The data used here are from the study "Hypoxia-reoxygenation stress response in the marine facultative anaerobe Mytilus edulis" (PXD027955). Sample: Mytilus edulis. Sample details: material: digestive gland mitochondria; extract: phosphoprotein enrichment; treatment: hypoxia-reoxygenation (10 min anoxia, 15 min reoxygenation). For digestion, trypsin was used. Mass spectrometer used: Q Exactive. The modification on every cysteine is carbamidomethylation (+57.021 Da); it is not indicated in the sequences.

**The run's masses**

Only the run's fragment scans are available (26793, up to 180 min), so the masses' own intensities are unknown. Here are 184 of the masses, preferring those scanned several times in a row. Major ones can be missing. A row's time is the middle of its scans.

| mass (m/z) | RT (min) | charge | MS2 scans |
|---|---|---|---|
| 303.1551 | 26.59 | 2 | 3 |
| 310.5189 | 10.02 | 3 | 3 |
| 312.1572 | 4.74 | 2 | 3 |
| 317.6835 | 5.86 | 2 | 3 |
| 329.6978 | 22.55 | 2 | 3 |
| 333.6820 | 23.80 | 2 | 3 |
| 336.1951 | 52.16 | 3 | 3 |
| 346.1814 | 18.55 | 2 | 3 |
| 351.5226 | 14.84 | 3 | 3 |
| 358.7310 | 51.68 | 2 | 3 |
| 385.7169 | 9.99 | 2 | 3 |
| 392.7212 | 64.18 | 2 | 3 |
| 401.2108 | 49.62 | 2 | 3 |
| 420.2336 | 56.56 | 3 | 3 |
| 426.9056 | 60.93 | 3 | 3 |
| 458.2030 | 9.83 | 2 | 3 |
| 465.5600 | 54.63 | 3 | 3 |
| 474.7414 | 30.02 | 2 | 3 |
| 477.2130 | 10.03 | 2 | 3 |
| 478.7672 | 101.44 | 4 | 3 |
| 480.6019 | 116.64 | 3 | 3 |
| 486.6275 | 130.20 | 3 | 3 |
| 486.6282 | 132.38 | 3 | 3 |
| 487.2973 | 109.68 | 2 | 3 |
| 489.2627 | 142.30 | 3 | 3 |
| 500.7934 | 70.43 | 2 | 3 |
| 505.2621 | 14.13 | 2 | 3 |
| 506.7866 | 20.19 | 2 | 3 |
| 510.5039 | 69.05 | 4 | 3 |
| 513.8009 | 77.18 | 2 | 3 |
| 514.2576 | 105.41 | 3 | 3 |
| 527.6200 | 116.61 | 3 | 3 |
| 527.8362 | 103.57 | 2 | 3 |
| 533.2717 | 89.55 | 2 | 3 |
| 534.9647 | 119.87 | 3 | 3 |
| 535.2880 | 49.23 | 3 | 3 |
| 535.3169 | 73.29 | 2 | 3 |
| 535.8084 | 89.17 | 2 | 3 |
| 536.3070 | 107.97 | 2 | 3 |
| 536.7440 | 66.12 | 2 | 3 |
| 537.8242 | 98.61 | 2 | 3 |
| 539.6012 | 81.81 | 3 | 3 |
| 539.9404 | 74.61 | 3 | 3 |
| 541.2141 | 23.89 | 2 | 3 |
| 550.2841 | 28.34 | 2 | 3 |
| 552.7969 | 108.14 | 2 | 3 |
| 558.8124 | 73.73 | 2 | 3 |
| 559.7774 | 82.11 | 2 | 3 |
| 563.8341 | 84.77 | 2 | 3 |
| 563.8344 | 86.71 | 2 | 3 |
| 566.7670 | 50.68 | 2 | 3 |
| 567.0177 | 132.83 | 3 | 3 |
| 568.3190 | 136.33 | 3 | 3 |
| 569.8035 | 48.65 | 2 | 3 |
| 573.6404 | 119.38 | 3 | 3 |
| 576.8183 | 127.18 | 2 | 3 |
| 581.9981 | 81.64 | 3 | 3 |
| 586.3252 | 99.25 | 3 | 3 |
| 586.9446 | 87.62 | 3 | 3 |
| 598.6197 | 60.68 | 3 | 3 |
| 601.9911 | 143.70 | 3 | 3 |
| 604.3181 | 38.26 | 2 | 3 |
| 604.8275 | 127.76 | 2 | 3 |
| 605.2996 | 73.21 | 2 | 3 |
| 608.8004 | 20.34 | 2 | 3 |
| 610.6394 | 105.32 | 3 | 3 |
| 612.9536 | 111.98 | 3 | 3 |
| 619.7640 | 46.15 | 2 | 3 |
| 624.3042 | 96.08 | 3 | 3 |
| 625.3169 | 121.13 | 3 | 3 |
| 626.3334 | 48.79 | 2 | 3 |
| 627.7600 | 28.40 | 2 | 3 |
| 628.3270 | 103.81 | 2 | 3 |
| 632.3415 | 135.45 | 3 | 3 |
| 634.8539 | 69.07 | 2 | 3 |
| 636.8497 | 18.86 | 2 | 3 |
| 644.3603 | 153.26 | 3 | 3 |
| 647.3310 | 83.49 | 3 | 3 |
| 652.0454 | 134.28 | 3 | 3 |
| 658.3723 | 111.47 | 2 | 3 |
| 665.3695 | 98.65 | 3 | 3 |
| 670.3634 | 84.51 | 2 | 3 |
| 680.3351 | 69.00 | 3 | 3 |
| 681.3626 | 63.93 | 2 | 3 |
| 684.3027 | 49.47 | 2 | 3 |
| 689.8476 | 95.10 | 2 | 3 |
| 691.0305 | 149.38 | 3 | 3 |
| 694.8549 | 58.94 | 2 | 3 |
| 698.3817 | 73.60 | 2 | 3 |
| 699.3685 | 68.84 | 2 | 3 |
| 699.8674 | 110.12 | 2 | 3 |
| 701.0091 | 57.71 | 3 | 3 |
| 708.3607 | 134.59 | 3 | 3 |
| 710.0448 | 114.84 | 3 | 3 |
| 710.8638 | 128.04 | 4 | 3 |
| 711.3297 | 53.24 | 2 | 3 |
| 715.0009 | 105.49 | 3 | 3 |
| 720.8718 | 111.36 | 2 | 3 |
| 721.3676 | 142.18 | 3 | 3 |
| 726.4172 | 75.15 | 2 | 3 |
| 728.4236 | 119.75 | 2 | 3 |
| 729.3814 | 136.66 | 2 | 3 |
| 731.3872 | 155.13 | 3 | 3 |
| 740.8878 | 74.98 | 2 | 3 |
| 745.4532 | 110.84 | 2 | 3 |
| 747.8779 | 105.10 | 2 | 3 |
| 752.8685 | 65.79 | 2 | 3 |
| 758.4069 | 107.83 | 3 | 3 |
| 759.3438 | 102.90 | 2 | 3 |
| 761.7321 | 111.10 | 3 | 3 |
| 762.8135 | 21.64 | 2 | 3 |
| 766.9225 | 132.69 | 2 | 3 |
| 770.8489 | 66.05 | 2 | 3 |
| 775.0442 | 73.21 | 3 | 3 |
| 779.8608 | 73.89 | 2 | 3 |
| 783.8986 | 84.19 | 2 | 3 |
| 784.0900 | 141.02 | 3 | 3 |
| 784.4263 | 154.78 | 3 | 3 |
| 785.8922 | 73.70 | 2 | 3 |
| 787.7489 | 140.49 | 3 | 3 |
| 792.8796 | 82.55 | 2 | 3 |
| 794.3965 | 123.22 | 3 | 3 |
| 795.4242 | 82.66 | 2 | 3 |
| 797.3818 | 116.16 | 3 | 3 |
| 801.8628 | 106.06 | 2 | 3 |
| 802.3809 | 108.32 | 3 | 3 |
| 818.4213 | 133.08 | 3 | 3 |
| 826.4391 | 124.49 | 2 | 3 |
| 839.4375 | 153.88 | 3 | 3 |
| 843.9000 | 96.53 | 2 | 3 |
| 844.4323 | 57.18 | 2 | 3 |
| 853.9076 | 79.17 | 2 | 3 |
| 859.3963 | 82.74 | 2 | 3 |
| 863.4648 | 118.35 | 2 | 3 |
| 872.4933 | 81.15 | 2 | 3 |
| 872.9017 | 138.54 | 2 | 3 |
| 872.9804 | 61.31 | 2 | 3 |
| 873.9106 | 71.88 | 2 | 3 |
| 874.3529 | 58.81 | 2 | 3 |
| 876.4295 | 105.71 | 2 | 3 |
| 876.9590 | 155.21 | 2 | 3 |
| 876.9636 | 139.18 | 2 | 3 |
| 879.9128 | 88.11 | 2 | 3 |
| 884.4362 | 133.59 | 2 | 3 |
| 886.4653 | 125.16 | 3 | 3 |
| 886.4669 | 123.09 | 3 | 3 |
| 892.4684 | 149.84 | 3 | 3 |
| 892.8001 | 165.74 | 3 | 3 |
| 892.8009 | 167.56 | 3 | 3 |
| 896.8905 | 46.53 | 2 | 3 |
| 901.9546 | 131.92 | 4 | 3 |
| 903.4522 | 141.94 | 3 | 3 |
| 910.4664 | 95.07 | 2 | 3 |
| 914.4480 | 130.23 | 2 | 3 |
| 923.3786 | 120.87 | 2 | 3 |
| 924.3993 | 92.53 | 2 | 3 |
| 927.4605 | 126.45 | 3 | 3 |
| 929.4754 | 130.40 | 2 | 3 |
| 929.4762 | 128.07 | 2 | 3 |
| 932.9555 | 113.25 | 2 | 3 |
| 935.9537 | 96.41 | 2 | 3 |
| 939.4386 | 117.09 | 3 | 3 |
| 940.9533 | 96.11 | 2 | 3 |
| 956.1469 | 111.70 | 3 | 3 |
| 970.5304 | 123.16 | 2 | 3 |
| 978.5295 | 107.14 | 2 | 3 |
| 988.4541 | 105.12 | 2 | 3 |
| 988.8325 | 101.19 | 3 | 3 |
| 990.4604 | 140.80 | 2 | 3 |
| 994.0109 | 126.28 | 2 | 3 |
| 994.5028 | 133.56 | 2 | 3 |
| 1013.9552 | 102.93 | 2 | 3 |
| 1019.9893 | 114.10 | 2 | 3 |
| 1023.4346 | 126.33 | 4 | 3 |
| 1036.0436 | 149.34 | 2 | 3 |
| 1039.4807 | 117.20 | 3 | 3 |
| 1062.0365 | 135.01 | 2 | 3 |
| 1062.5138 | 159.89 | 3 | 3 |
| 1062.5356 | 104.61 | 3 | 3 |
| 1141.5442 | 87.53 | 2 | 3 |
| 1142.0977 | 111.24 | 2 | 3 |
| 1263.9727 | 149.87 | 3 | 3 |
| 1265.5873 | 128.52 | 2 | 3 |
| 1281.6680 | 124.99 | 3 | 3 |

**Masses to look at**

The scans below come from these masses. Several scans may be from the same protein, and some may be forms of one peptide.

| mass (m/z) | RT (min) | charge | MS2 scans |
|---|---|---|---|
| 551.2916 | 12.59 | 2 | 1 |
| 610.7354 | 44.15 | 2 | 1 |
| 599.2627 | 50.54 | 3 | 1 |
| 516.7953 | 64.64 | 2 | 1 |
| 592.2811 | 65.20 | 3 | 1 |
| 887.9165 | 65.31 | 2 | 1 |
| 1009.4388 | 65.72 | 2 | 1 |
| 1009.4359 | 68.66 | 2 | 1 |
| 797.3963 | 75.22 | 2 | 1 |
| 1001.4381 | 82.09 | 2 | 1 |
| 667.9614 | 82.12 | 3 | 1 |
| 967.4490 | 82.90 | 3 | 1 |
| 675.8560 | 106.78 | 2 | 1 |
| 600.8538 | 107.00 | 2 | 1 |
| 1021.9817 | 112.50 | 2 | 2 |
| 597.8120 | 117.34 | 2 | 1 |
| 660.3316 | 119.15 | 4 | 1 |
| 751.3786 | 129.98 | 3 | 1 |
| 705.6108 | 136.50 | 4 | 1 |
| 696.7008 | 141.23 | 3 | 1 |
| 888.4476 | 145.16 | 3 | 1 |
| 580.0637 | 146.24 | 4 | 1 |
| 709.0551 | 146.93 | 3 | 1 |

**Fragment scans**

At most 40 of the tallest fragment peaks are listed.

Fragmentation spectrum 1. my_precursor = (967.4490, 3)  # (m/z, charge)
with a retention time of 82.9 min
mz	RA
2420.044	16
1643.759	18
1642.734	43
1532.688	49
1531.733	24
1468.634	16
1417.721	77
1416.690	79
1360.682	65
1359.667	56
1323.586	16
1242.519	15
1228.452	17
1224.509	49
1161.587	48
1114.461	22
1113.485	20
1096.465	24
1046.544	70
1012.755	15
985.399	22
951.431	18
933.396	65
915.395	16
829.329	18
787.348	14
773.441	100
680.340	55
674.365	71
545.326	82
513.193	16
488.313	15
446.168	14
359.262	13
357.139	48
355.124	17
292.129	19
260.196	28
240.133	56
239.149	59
Likeliest peptide: QKPGSDSSYYQQDGPTDCIVEGEVLK
Certainty: 0.99
Peak assignments: {"y2": 260.196, "y3": 359.262, "y4": 488.313, "y5": 545.326, "y6": 674.365, "y7": 773.441, "y9": 1046.544, "y10": 1161.587, "y12": 1359.667, "y12++": 680.340, "y13": 1416.690, "y14": 1531.733, "b8": 787.348, "b10": 1113.485, "y15-NH3": 1642.734, "b2-H2O": 239.149, "b2-NH3": 240.133, "b9-NH3": 933.396, "b10-NH3": 1096.465, "b11-NH3": 1224.509, "YQ internal": 292.129, "PGSD internal": 357.139, "y12 M+1": 1360.682}

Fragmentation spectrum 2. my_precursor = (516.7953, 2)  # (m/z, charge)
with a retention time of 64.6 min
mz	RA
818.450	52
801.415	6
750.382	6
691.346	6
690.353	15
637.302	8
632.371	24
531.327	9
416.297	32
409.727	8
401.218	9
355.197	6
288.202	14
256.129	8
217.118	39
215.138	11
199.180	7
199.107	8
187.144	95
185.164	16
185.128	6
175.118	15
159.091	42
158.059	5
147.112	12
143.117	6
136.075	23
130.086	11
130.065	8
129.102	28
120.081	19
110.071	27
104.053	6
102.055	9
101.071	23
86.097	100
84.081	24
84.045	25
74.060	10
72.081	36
Likeliest peptide: TLWTDLRK
Certainty: 0.99
Peak assignments: {"y1": 147.112, "y3": 416.297, "y4": 531.327, "y5": 632.371, "y6": 818.450, "y6++": 409.727, "b2": 215.138, "b3": 401.218, "y1-H2O": 129.102, "y1-NH3": 130.086, "a1": 74.060, "a2": 187.144, "immonium K-NH3": 84.081, "immonium L/I": 86.097, "immonium W": 159.091}

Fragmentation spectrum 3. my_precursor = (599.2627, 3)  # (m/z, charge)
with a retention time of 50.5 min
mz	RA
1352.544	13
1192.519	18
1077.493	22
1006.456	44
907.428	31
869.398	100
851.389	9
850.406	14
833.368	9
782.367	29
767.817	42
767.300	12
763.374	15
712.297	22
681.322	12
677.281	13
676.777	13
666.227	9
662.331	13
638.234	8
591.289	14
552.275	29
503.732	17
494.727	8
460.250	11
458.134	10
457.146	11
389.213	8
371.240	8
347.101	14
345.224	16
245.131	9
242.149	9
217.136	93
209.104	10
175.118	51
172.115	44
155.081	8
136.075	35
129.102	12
Likeliest peptide: MLQACDAHSTEYVDR
Certainty: 0.99
Peak assignments: {"y1": 175.118, "y3": 389.213, "y4": 552.275, "y5": 681.322, "y6": 782.367, "y7": 869.398, "y8": 1006.456, "y8++": 503.732, "y9": 1077.493, "y10": 1192.519, "y11": 1352.544, "y11++": 676.777, "y12++": 712.297, "b2": 245.131, "y7-H2O": 851.389, "y8-H2O++": 494.727, "y13-NH3++": 767.817, "a2": 217.136, "AH internal": 209.104, "LQ internal": 242.149, "ACD internal": 347.101, "immonium Y": 136.075, "y11++ M+1": 677.281}

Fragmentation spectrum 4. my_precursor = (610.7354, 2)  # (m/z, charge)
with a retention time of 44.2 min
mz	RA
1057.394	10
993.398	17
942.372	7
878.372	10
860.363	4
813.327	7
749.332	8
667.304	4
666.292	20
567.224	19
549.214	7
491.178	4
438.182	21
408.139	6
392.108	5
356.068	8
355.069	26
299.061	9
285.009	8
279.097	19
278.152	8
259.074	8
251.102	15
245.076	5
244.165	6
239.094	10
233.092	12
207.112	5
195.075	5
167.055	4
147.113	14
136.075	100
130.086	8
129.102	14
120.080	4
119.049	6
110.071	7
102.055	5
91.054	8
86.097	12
Likeliest peptide: YDEM[Oxidation]VECMK
Certainty: 0.99
Peak assignments: {"y1": 147.113, "y2": 278.152, "y3": 438.182, "y4": 567.224, "y5": 666.292, "y6": 813.327, "y7": 942.372, "y8": 1057.394, "b2": 279.097, "b3": 408.139, "y1-H2O": 129.102, "y1-NH3": 130.086, "y4-H2O": 549.214, "y6-CH4SO": 749.332, "y7-CH4SO": 878.372, "y8-CH4SO": 993.398, "b4-CH4SO": 491.178, "a2": 251.102, "DE internal": 245.076, "DEM[Oxidation] internal": 392.108, "immonium E": 102.055, "immonium Y": 136.075}

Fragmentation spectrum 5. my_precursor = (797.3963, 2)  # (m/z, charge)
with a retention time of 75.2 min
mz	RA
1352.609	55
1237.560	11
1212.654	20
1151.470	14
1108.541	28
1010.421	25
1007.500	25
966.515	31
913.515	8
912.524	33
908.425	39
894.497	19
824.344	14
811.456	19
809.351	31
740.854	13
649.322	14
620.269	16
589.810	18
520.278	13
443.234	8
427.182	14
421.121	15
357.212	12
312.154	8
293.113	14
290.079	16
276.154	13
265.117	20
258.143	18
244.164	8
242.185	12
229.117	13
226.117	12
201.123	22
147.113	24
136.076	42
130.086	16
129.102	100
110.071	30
Likeliest peptide: LKDETVVCEMIEK
Certainty: 0.99
Peak assignments: {"y1": 147.113, "y2": 276.154, "y4": 520.278, "y5": 649.322, "y6": 809.351, "y7": 908.425, "y8": 1007.500, "y9": 1108.541, "y10": 1237.560, "y11": 1352.609, "y12++": 740.854, "b2": 242.185, "b3": 357.212, "y1-H2O": 129.102, "y1-NH3": 130.086, "y2-H2O": 258.143, "CEM internal": 421.121}

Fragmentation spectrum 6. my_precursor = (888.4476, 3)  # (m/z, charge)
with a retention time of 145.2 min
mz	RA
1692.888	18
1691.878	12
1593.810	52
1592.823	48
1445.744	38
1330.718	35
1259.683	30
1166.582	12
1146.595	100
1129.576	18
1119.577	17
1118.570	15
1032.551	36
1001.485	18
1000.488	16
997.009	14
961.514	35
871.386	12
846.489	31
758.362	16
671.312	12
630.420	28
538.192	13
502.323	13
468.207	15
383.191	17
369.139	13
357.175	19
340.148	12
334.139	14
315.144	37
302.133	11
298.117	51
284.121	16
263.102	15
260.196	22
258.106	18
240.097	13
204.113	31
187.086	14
Likeliest peptide: WQQEVAETVFDAINADTDKLELK
Certainty: 0.99
Peak assignments: {"y2": 260.196, "y4": 502.323, "y5": 630.420, "y7": 846.489, "y8": 961.514, "y9": 1032.551, "y10": 1146.595, "y11": 1259.683, "y12": 1330.718, "y13": 1445.744, "y14": 1592.823, "y15": 1691.878, "y18++": 997.009, "b2": 315.144, "b5": 671.312, "b7": 871.386, "y10-NH3": 1129.576, "y21-NH3++": 1166.582, "b2-NH3": 298.117, "QE-H2O internal": 240.097, "QE internal": 258.106, "FD internal": 263.102, "AET-H2O internal": 284.121, "AET internal": 302.133, "FDA internal": 334.139, "QEV internal": 357.175, "y15 M+1": 1692.888}

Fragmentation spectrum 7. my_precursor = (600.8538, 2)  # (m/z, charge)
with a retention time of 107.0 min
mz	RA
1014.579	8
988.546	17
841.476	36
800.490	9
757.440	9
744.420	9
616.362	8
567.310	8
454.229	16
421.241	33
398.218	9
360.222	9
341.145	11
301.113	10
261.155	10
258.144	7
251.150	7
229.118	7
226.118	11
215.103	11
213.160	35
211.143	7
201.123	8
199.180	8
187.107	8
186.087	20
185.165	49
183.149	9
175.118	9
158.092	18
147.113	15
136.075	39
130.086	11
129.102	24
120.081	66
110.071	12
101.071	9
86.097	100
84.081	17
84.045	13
Likeliest peptide: LVFPQDLLQK
Certainty: 0.99
Peak assignments: {"y1": 147.113, "y5": 616.362, "y6": 744.420, "y7": 841.476, "y7++": 421.241, "y8": 988.546, "b2": 213.160, "b3": 360.222, "y1-H2O": 129.102, "y1-NH3": 130.086, "y2-NH3": 258.144, "a2": 185.165, "DL-CO internal": 201.123, "PQ internal": 226.118, "DL internal": 229.118, "PQD internal": 341.145, "PQDL internal": 454.229, "PQDLL internal": 567.310, "immonium Q-NH3": 84.045, "immonium K-NH3": 84.081, "immonium L/I": 86.097, "immonium Q": 101.071, "immonium F": 120.081}

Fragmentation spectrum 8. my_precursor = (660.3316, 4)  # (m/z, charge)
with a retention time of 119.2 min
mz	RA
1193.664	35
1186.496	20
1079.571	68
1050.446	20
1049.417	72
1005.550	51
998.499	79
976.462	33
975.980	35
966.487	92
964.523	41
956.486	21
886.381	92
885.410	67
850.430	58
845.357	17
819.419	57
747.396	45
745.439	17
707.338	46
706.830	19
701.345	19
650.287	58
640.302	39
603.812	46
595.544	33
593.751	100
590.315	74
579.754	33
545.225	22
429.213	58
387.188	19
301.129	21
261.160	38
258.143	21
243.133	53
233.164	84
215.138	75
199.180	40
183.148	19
Likeliest peptide: FIPPSFPNMDYHLIFTQGKEEK
Certainty: 0.60
Peak assignments: {"y5": 590.315, "y7": 819.419, "y8": 966.487, "y9": 1079.571, "b2": 261.160, "y2-H2O": 258.143, "y3-H2O": 387.188, "y6-NH3": 701.345, "a2": 233.164, "PPSF internal": 429.213}

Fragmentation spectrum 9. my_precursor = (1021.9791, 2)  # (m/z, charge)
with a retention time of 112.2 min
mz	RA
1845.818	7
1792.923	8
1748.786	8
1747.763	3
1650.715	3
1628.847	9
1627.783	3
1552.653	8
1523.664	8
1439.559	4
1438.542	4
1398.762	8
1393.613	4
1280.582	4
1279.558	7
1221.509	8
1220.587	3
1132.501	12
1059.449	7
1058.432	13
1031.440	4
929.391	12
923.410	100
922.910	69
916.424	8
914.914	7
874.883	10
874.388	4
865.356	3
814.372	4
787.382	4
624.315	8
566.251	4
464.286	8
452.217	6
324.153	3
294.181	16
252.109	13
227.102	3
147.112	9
Likeliest peptide: VVPPEQNFTDEYCGLFK
Certainty: 0.99
Peak assignments: {"y1": 147.112, "y2": 294.181, "y4": 464.286, "y5": 624.315, "y6": 787.382, "y7": 916.424, "y8": 1031.440, "y9": 1132.501, "y10": 1279.558, "y11": 1393.613, "y13": 1650.715, "y14": 1747.763, "y14++": 874.388, "y15++": 922.910, "PPE internal": 324.153, "PPEQ internal": 452.217, "y15++ M+1": 923.410}

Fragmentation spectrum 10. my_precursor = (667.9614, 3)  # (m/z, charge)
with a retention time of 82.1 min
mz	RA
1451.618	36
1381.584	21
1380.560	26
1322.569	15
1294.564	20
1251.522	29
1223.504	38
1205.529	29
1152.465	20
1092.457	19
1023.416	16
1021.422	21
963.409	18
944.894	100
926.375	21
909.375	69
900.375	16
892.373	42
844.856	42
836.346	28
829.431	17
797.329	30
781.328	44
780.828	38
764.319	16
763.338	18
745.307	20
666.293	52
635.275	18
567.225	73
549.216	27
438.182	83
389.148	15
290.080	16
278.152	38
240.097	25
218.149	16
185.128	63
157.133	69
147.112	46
Relative to scan 4, this peptide measures about 781.41 Da heavier. Recurring here: scan 4's y1, y2, y3, y4 and y5.
Likeliest peptide: LAEQAERYDEMVECMK
Certainty: 0.99
Peak assignments: {"y1": 147.112, "y2": 278.152, "y3": 438.182, "y4": 567.225, "y5": 666.293, "y6": 797.329, "y7": 926.375, "y11++": 745.307, "y12++": 780.828, "y13++": 844.856, "y14++": 909.375, "y15++": 944.894, "b2": 185.128, "b10": 1205.529, "y4-H2O": 549.216, "y13-NH3++": 836.346, "y14-H2O++": 900.375, "a2": 157.133, "EC internal": 290.080, "VEC internal": 389.148, "y12++ M+1": 781.328}

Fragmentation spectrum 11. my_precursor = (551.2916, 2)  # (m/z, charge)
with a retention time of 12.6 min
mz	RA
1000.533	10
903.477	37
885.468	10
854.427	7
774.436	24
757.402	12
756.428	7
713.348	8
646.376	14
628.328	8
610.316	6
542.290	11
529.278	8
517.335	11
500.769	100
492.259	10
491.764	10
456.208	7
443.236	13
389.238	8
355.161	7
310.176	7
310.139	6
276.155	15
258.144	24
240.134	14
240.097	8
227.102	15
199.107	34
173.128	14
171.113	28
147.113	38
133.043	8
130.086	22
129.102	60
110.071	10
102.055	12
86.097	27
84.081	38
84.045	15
Likeliest peptide: TPEQEKIEK
Certainty: 0.99
Peak assignments: {"y1": 147.113, "y2": 276.155, "y3": 389.238, "y4": 517.335, "y5": 646.376, "y6": 774.436, "y7": 903.477, "y8": 1000.533, "y8++": 500.769, "b2": 199.107, "b4": 456.208, "b6": 713.348, "y1-H2O": 129.102, "y1-NH3": 130.086, "y2-H2O": 258.144, "y6-H2O": 756.428, "y6-NH3": 757.402, "y7-H2O": 885.468, "y7-H2O++": 443.236, "y8-H2O++": 491.764, "y8-NH3++": 492.259, "b3-H2O": 310.139, "a2": 171.113, "precursor-H2O++": 542.290, "PE internal": 227.102, "PEQ internal": 355.161, "immonium E-H2O": 84.045, "immonium K-NH3": 84.081, "immonium L/I": 86.097, "immonium E": 102.055}

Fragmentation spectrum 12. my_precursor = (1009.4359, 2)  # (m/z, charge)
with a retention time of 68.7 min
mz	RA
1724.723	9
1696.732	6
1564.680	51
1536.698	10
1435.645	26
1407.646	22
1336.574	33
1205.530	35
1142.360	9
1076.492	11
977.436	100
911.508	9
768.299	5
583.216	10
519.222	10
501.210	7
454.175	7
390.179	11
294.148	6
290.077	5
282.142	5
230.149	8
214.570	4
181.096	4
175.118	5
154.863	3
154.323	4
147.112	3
Against scan 10, the neutral mass is about 15.99 Da heavier. Shared peaks include scan 10's b10 and y1. Moved by the same mass: scan 10's y2 to 294.148, y3 to 454.175, y4 to 583.216.
Likeliest peptide: LAEQAERYDEMVECM[Oxidation]K
Certainty: 0.90
Peak assignments: {"y1": 147.112, "y2": 294.148, "y3": 454.175, "y4": 583.216, "b9": 1076.492, "b10": 1205.530, "b11": 1336.574, "b12": 1435.645, "b13": 1564.680, "b14": 1724.723, "y2-CH4SO": 230.149, "y3-CH4SO": 390.179, "y4-CH4SO": 519.222, "a12": 1407.646, "a13": 1536.698, "precursor-CH4SO++": 977.436, "EC internal": 290.077}

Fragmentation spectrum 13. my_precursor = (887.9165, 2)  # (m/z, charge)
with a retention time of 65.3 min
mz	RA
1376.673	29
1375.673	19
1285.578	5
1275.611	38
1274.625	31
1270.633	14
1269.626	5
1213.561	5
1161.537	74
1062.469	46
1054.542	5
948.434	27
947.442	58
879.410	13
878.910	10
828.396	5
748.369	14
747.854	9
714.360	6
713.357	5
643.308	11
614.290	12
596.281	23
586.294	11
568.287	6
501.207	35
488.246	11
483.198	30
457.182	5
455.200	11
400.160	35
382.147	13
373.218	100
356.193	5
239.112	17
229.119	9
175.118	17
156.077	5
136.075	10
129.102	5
Likeliest peptide: FDHTIVDGTATEDPTR
Certainty: 0.99
Peak assignments: {"y1": 175.118, "y3": 373.218, "y4": 488.246, "y9": 947.442, "y10": 1062.469, "y11": 1161.537, "y12": 1274.625, "y13": 1375.673, "b3": 400.160, "b4": 501.207, "b5": 614.290, "b6": 713.357, "b7": 828.396, "y3-NH3": 356.193, "y14-H2O++": 747.854, "y14-NH3++": 748.369, "b3-H2O": 382.147, "b4-H2O": 483.198, "b5-H2O": 596.281, "a5": 586.294, "precursor-H2O++": 878.910, "precursor-NH3++": 879.410, "HT internal": 239.112, "y13 M+1": 1376.673}

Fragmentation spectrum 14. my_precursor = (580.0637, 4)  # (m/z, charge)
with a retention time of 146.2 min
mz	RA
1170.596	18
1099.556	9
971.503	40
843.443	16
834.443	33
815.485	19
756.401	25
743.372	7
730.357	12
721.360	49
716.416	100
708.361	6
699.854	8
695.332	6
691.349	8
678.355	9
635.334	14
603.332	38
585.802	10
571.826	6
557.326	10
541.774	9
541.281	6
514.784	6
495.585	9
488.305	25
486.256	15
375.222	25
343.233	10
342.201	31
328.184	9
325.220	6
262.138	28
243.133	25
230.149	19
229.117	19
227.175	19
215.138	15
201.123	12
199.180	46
Likeliest peptide: TKIEEELKGICNSVLDILDK
Certainty: 0.99
Peak assignments: {"y2": 262.138, "y3": 375.222, "y4": 488.305, "y5": 603.332, "y6": 716.416, "y7": 815.485, "b2": 230.149, "b3": 343.233, "b6": 730.357, "b7": 843.443, "b9++": 514.784, "b12++": 708.361, "b3-H2O": 325.220, "b12-NH3++": 699.854, "LD-CO internal": 201.123, "IE-CO internal": 215.138, "LD internal": 229.117, "IE internal": 243.133, "VLD internal": 328.184, "LDI internal": 342.201}
Apparently also in the isolation window: LILEVAQHLGENFVR (3+), giving b2 227.175, y6 721.360, y7 834.443, y8 971.503, y9 1099.556, y10 1170.596

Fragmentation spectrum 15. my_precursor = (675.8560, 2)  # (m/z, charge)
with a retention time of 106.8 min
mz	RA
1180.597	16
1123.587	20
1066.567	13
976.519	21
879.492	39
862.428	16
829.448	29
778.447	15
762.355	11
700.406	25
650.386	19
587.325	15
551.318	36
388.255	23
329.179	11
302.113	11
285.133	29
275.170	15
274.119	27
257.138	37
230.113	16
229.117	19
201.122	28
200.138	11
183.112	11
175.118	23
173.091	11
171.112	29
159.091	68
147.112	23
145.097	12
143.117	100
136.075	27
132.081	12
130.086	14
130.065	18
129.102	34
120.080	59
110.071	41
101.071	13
Likeliest peptide: GIDWTQVYLQK
Certainty: 0.99
Peak assignments: {"y1": 147.112, "y2": 275.170, "y3": 388.255, "y4": 551.318, "y5": 650.386, "y6": 778.447, "y7": 879.492, "y9": 1180.597, "b2": 171.112, "y1-H2O": 129.102, "y1-NH3": 130.086, "a2": 143.117, "ID-CO internal": 201.122, "ID internal": 229.117, "TQ internal": 230.113, "DW-CO internal": 274.119, "DW internal": 302.113, "TQV internal": 329.179, "immonium Q": 101.071, "immonium Y": 136.075, "immonium W": 159.091}

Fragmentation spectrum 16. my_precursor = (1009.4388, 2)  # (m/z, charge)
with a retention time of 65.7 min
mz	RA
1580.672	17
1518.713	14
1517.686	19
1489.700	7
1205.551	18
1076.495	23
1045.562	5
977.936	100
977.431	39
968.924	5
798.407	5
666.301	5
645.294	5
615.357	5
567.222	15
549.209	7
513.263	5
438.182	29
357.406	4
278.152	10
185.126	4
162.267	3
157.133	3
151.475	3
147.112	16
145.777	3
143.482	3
Same precursor as scan 12, but 3 min earlier. A modification may sit on another residue here, which would move the fragments between the two sites. The peaks in common include scan 12's b9, b10 and y1.
Likeliest peptide: LAEQAERYDEM[Oxidation]VECMK
Certainty: 0.99
Peak assignments: {"y1": 147.112, "y2": 278.152, "y3": 438.182, "y4": 567.222, "y5": 666.301, "b2": 185.126, "b5": 513.263, "b7": 798.407, "b9": 1076.495, "b10": 1205.551, "b13": 1580.672, "y4-H2O": 549.209, "a2": 157.133, "precursor-CH4SO++": 977.431}

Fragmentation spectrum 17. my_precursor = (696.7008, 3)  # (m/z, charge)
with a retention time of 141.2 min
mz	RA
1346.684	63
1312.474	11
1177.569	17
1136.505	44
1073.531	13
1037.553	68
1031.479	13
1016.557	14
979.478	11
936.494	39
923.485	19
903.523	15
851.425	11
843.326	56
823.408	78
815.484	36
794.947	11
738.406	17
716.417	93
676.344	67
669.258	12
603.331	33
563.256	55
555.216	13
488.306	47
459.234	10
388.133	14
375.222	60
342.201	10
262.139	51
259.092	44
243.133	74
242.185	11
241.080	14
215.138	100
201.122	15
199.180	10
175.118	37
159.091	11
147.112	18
Against scan 14, this peptide measures about 229.15 Da lighter. Recurring here: scan 14's y2, y3, y4, y5, y6 and y7.
Likeliest peptide: IEEELKGICNSVLDILDK
Certainty: 0.99
Peak assignments: {"y1": 147.112, "y2": 262.139, "y3": 375.222, "y4": 488.306, "y5": 603.331, "y6": 716.417, "y7": 815.484, "y9": 1016.557, "y12": 1346.684, "y16++": 923.485, "b2": 243.133, "a2": 215.138, "EE-H2O internal": 241.080, "LK internal": 242.185, "EE internal": 259.092, "LDI internal": 342.201, "EEE internal": 388.133, "KGIC internal": 459.234}

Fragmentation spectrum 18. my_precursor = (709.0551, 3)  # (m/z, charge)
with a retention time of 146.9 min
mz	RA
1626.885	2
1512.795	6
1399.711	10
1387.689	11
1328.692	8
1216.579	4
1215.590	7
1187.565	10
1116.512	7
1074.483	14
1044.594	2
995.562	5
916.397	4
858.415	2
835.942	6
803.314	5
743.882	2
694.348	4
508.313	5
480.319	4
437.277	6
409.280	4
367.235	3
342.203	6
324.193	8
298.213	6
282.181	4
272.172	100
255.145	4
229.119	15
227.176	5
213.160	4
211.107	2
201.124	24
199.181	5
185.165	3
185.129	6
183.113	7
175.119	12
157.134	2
Likeliest peptide: EVLLALVSLLSENKDNDPR
Certainty: 0.99
Peak assignments: {"y1": 175.119, "y2": 272.172, "y7": 858.415, "y9": 1074.483, "y10": 1187.565, "y12": 1387.689, "y12++": 694.348, "y13++": 743.882, "y15++": 835.942, "b2": 229.119, "b3": 342.203, "y2-NH3": 255.145, "b2-H2O": 211.107, "b3-H2O": 324.193, "b4-H2O": 437.277, "b5-H2O": 508.313, "a2": 201.124, "LA-CO internal": 157.134, "LA internal": 185.129, "VL-CO internal": 185.165, "LL-CO internal": 199.181, "VL internal": 213.160, "LL internal": 227.176, "LLA internal": 298.213}

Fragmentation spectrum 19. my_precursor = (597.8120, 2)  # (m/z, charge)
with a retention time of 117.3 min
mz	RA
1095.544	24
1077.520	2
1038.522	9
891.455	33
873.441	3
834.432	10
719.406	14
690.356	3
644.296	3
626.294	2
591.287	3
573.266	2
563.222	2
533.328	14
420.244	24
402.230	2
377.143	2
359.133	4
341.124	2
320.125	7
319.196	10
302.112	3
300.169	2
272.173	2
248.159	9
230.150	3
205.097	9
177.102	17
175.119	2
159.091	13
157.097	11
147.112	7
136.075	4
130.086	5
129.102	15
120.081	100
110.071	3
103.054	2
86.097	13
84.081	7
Likeliest peptide: VGFGDWLTATK
Certainty: 0.75
Peak assignments: {"y1": 147.112, "y2": 248.159, "y3": 319.196, "y4": 420.244, "y5": 533.328, "y6": 719.406, "y7": 834.432, "y8": 891.455, "y9": 1038.522, "y10": 1095.544, "b2": 157.097, "y1-NH3": 130.086, "y2-H2O": 230.150, "y4-H2O": 402.230, "y8-H2O": 873.441, "a2": 129.102, "GF-CO internal": 177.102, "GF internal": 205.097, "WL-CO internal": 272.173, "WL internal": 300.169, "DW internal": 302.112, "FGD internal": 320.125, "GDW internal": 359.133, "GFGD internal": 377.143, "immonium K-NH3": 84.081, "immonium L/I": 86.097, "immonium F": 120.081, "immonium W": 159.091}

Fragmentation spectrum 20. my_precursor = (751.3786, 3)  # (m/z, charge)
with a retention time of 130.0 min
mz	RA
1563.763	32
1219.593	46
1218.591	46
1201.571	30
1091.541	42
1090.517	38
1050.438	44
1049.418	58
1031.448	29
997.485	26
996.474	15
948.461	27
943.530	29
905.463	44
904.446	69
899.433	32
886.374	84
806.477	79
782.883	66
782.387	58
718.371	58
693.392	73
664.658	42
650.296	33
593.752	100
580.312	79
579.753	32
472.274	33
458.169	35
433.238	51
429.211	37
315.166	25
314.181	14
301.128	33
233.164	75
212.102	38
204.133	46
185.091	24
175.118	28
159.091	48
Likeliest peptide: FIPPSFPNMDYHLIFTQGK
Certainty: 0.99
Peak assignments: {"y2": 204.133, "y4": 433.238, "y5": 580.312, "y6": 693.392, "y7": 806.477, "y8": 943.530, "y8++": 472.274, "y13": 1563.763, "y13++": 782.387, "y15++": 899.433, "y17++": 996.474, "y17+++": 664.658, "y3-H2O": 314.181, "y3-NH3": 315.166, "a2": 233.164, "PPSF internal": 429.211, "PNMD internal": 458.169, "y13++ M+1": 782.883}

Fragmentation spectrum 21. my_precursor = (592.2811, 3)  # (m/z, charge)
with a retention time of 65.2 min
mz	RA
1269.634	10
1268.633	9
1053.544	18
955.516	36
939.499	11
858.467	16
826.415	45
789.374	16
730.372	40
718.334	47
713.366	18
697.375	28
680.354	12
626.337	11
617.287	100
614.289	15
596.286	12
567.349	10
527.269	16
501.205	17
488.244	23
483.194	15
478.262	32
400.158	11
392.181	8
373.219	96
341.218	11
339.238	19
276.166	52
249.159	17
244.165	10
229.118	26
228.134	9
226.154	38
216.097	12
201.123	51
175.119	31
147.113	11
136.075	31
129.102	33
Same neutral mass as scan 13, in a different charge state and at about the same time. Shared peaks include that scan's b3, b4, b5, b6, y1, y3 and y4.
Likeliest peptide: FDHTIVDGTATEDPTR
Certainty: 0.99
Peak assignments: {"y1": 175.119, "y2": 276.166, "y3": 373.219, "y4": 488.244, "y5": 617.287, "y6": 718.334, "y7": 789.374, "b3": 400.158, "b4": 501.205, "b5": 614.289, "b6": 713.366, "b4-H2O": 483.194, "b5-H2O": 596.286}

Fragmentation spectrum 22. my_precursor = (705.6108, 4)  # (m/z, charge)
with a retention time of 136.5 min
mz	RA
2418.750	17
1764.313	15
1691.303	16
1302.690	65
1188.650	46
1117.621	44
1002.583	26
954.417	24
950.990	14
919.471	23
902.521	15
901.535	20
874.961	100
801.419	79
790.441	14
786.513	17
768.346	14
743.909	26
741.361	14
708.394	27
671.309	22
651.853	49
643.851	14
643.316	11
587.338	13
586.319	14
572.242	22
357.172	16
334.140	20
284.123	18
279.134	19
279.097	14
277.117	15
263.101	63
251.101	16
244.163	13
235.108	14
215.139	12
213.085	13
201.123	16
Relative to scan 6, this peptide measures about 156.09 Da heavier. Recurring here: scan 6's b5. Shifted by that mass: that scan's y5 to 786.513 (y6 here), y7 to 1002.583 (y8 here), y8 to 1117.621 (y9 here), y9 to 1188.650 (y10 here), y10 to 1302.690 (y11 here).
Likeliest peptide: WQQEVAETVFDAINADTDKLELKR
Certainty: 0.99
Peak assignments: {"y6": 786.513, "y7": 901.535, "y8": 1002.583, "y9": 1117.621, "y10": 1188.650, "y11": 1302.690, "y11++": 651.853, "y12++": 708.394, "y13++": 743.909, "y14++": 801.419, "y15++": 874.961, "b4": 572.242, "b5": 671.309, "y10-NH3++": 586.319, "b8-H2O": 954.417, "a5": 643.316, "TV internal": 201.123, "FD-CO internal": 235.108, "FD internal": 263.101, "QEV internal": 357.172}

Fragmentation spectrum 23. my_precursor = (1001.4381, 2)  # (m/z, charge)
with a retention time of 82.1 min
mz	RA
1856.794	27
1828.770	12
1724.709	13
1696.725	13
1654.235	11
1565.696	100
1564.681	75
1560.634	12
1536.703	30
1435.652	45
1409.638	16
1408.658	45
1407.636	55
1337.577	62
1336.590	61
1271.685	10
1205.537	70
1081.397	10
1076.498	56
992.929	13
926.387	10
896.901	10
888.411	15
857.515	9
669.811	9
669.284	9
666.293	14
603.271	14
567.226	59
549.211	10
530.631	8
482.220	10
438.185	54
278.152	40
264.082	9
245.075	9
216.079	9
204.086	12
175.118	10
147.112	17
The same neutral mass as scan 10, in a different charge state and at about the same time. Shared peaks include scan 10's b10, y1, y2, y3, y4, y5 and y7.
Likeliest peptide: LAEQAERYDEMVECMK
Certainty: 0.99
Peak assignments: {"y1": 147.112, "y2": 278.152, "y3": 438.185, "y4": 567.226, "y5": 666.293, "y7": 926.387, "y12": 1560.634, "b9": 1076.498, "b10": 1205.537, "b10++": 603.271, "b11": 1336.590, "b12": 1435.652, "b13": 1564.681, "b14": 1724.709, "y4-H2O": 549.211, "a13": 1536.703, "a14": 1696.725, "precursor-NH3++": 992.929, "DE internal": 245.075, "b13 M+1": 1565.696}

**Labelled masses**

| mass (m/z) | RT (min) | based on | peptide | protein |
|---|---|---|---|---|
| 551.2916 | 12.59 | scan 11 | TPEQEKIEK | Eukaryotic translation initiation factor 3 subunit C (A0A8S3UG68) |
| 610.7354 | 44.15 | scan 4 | YDEM[Oxidation]VECMK | 14-3-3 protein epsilon (A0A8S3UF93) |
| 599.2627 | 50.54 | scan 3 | MLQACDAHSTEYVDR | Eukaryotic translation initiation factor 3 subunit C (A0A8S3UG68) |
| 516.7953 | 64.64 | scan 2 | TLWTDLRK | CAPNN (A0A8S3QR75) |
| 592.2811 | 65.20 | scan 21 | FDHTIVDGTATEDPTR | Eukaryotic translation initiation factor 3 subunit C (A0A8S3UG68) |
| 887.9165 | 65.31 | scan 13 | FDHTIVDGTATEDPTR | Eukaryotic translation initiation factor 3 subunit C (A0A8S3UG68) |
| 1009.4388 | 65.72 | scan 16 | LAEQAERYDEM[Oxidation]VECMK | 14-3-3 protein epsilon (A0A8S3UF93) |
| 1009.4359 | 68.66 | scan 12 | LAEQAERYDEMVECM[Oxidation]K | 14-3-3 protein epsilon (A0A8S3UF93) |
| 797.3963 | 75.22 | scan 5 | LKDETVVCEMIEK | Eukaryotic translation initiation factor 3 subunit C (A0A8S3UG68) |
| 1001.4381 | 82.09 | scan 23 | LAEQAERYDEMVECMK | 14-3-3 protein epsilon (A0A8S3UF93) |
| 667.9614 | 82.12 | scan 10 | LAEQAERYDEMVECMK | 14-3-3 protein epsilon (A0A8S3UF93) |
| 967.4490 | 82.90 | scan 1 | QKPGSDSSYYQQDGPTDCIVEGEVLK | G protein-coupled receptor kinase (A0A8S3R882) |
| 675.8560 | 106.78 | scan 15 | GIDWTQVYLQK | G protein-coupled receptor kinase (A0A8S3R882) |
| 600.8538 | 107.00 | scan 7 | LVFPQDLLQK | HM13 (A0A8S3RFK2) |
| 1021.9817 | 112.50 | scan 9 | VVPPEQNFTDEYCGLFK | CAPNN (A0A8S3QR75) |
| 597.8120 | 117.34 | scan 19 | VGFGDWLTATK (uncertain) | - |
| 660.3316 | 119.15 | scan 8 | FIPPSFPNMDYHLIFTQGKEEK (uncertain) | HM13 (A0A8S3RFK2), if the peptide is right |
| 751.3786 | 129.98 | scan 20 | FIPPSFPNMDYHLIFTQGK | HM13 (A0A8S3RFK2) |
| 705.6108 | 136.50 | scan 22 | WQQEVAETVFDAINADTDKLELKR | G protein-coupled receptor kinase (A0A8S3R882) |
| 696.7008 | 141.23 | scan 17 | IEEELKGICNSVLDILDK | 14-3-3 protein epsilon (A0A8S3UF93) |
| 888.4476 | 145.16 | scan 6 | WQQEVAETVFDAINADTDKLELK | G protein-coupled receptor kinase (A0A8S3R882) |
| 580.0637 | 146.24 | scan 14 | TKIEEELKGICNSVLDILDK | 14-3-3 protein epsilon (A0A8S3UF93) |
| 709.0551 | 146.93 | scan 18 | EVLLALVSLLSENKDNDPR | CPE (A0A8S3QRX8) |

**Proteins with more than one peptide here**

- Scans 1, 6, 15 and 22: 4 peptides of G protein-coupled receptor kinase (MEDL_19273, A0A8S3R882). These scans cover residues 182-192, 244-267 and 269-294 of its 430 residues.
- Scans 2 and 9: 2 peptides of CAPNN (MEDL_14116, A0A8S3QR75). These scans cover residues 39-55 and 551-558 of its 653 residues.
- Scans 3, 5, 11, 13 and 21: 4 peptides of Eukaryotic translation initiation factor 3 subunit C (MEDL_54866, A0A8S3UG68). These scans cover residues 433-460, 489-504 and 618-626 of its 914 residues.
- Scans 4, 10, 12, 14, 16, 17 and 23: 4 peptides of 14-3-3 protein epsilon (MEDL_53474, A0A8S3UF93). These scans cover residues 13-28 and 87-106 of its 256 residues.
- Scans 7 and 20: 2 peptides of HM13 (MEDL_18272, A0A8S3RFK2). These scans cover residues 130-148 and 244-253 of its 373 residues. Scan 8 may belong here too.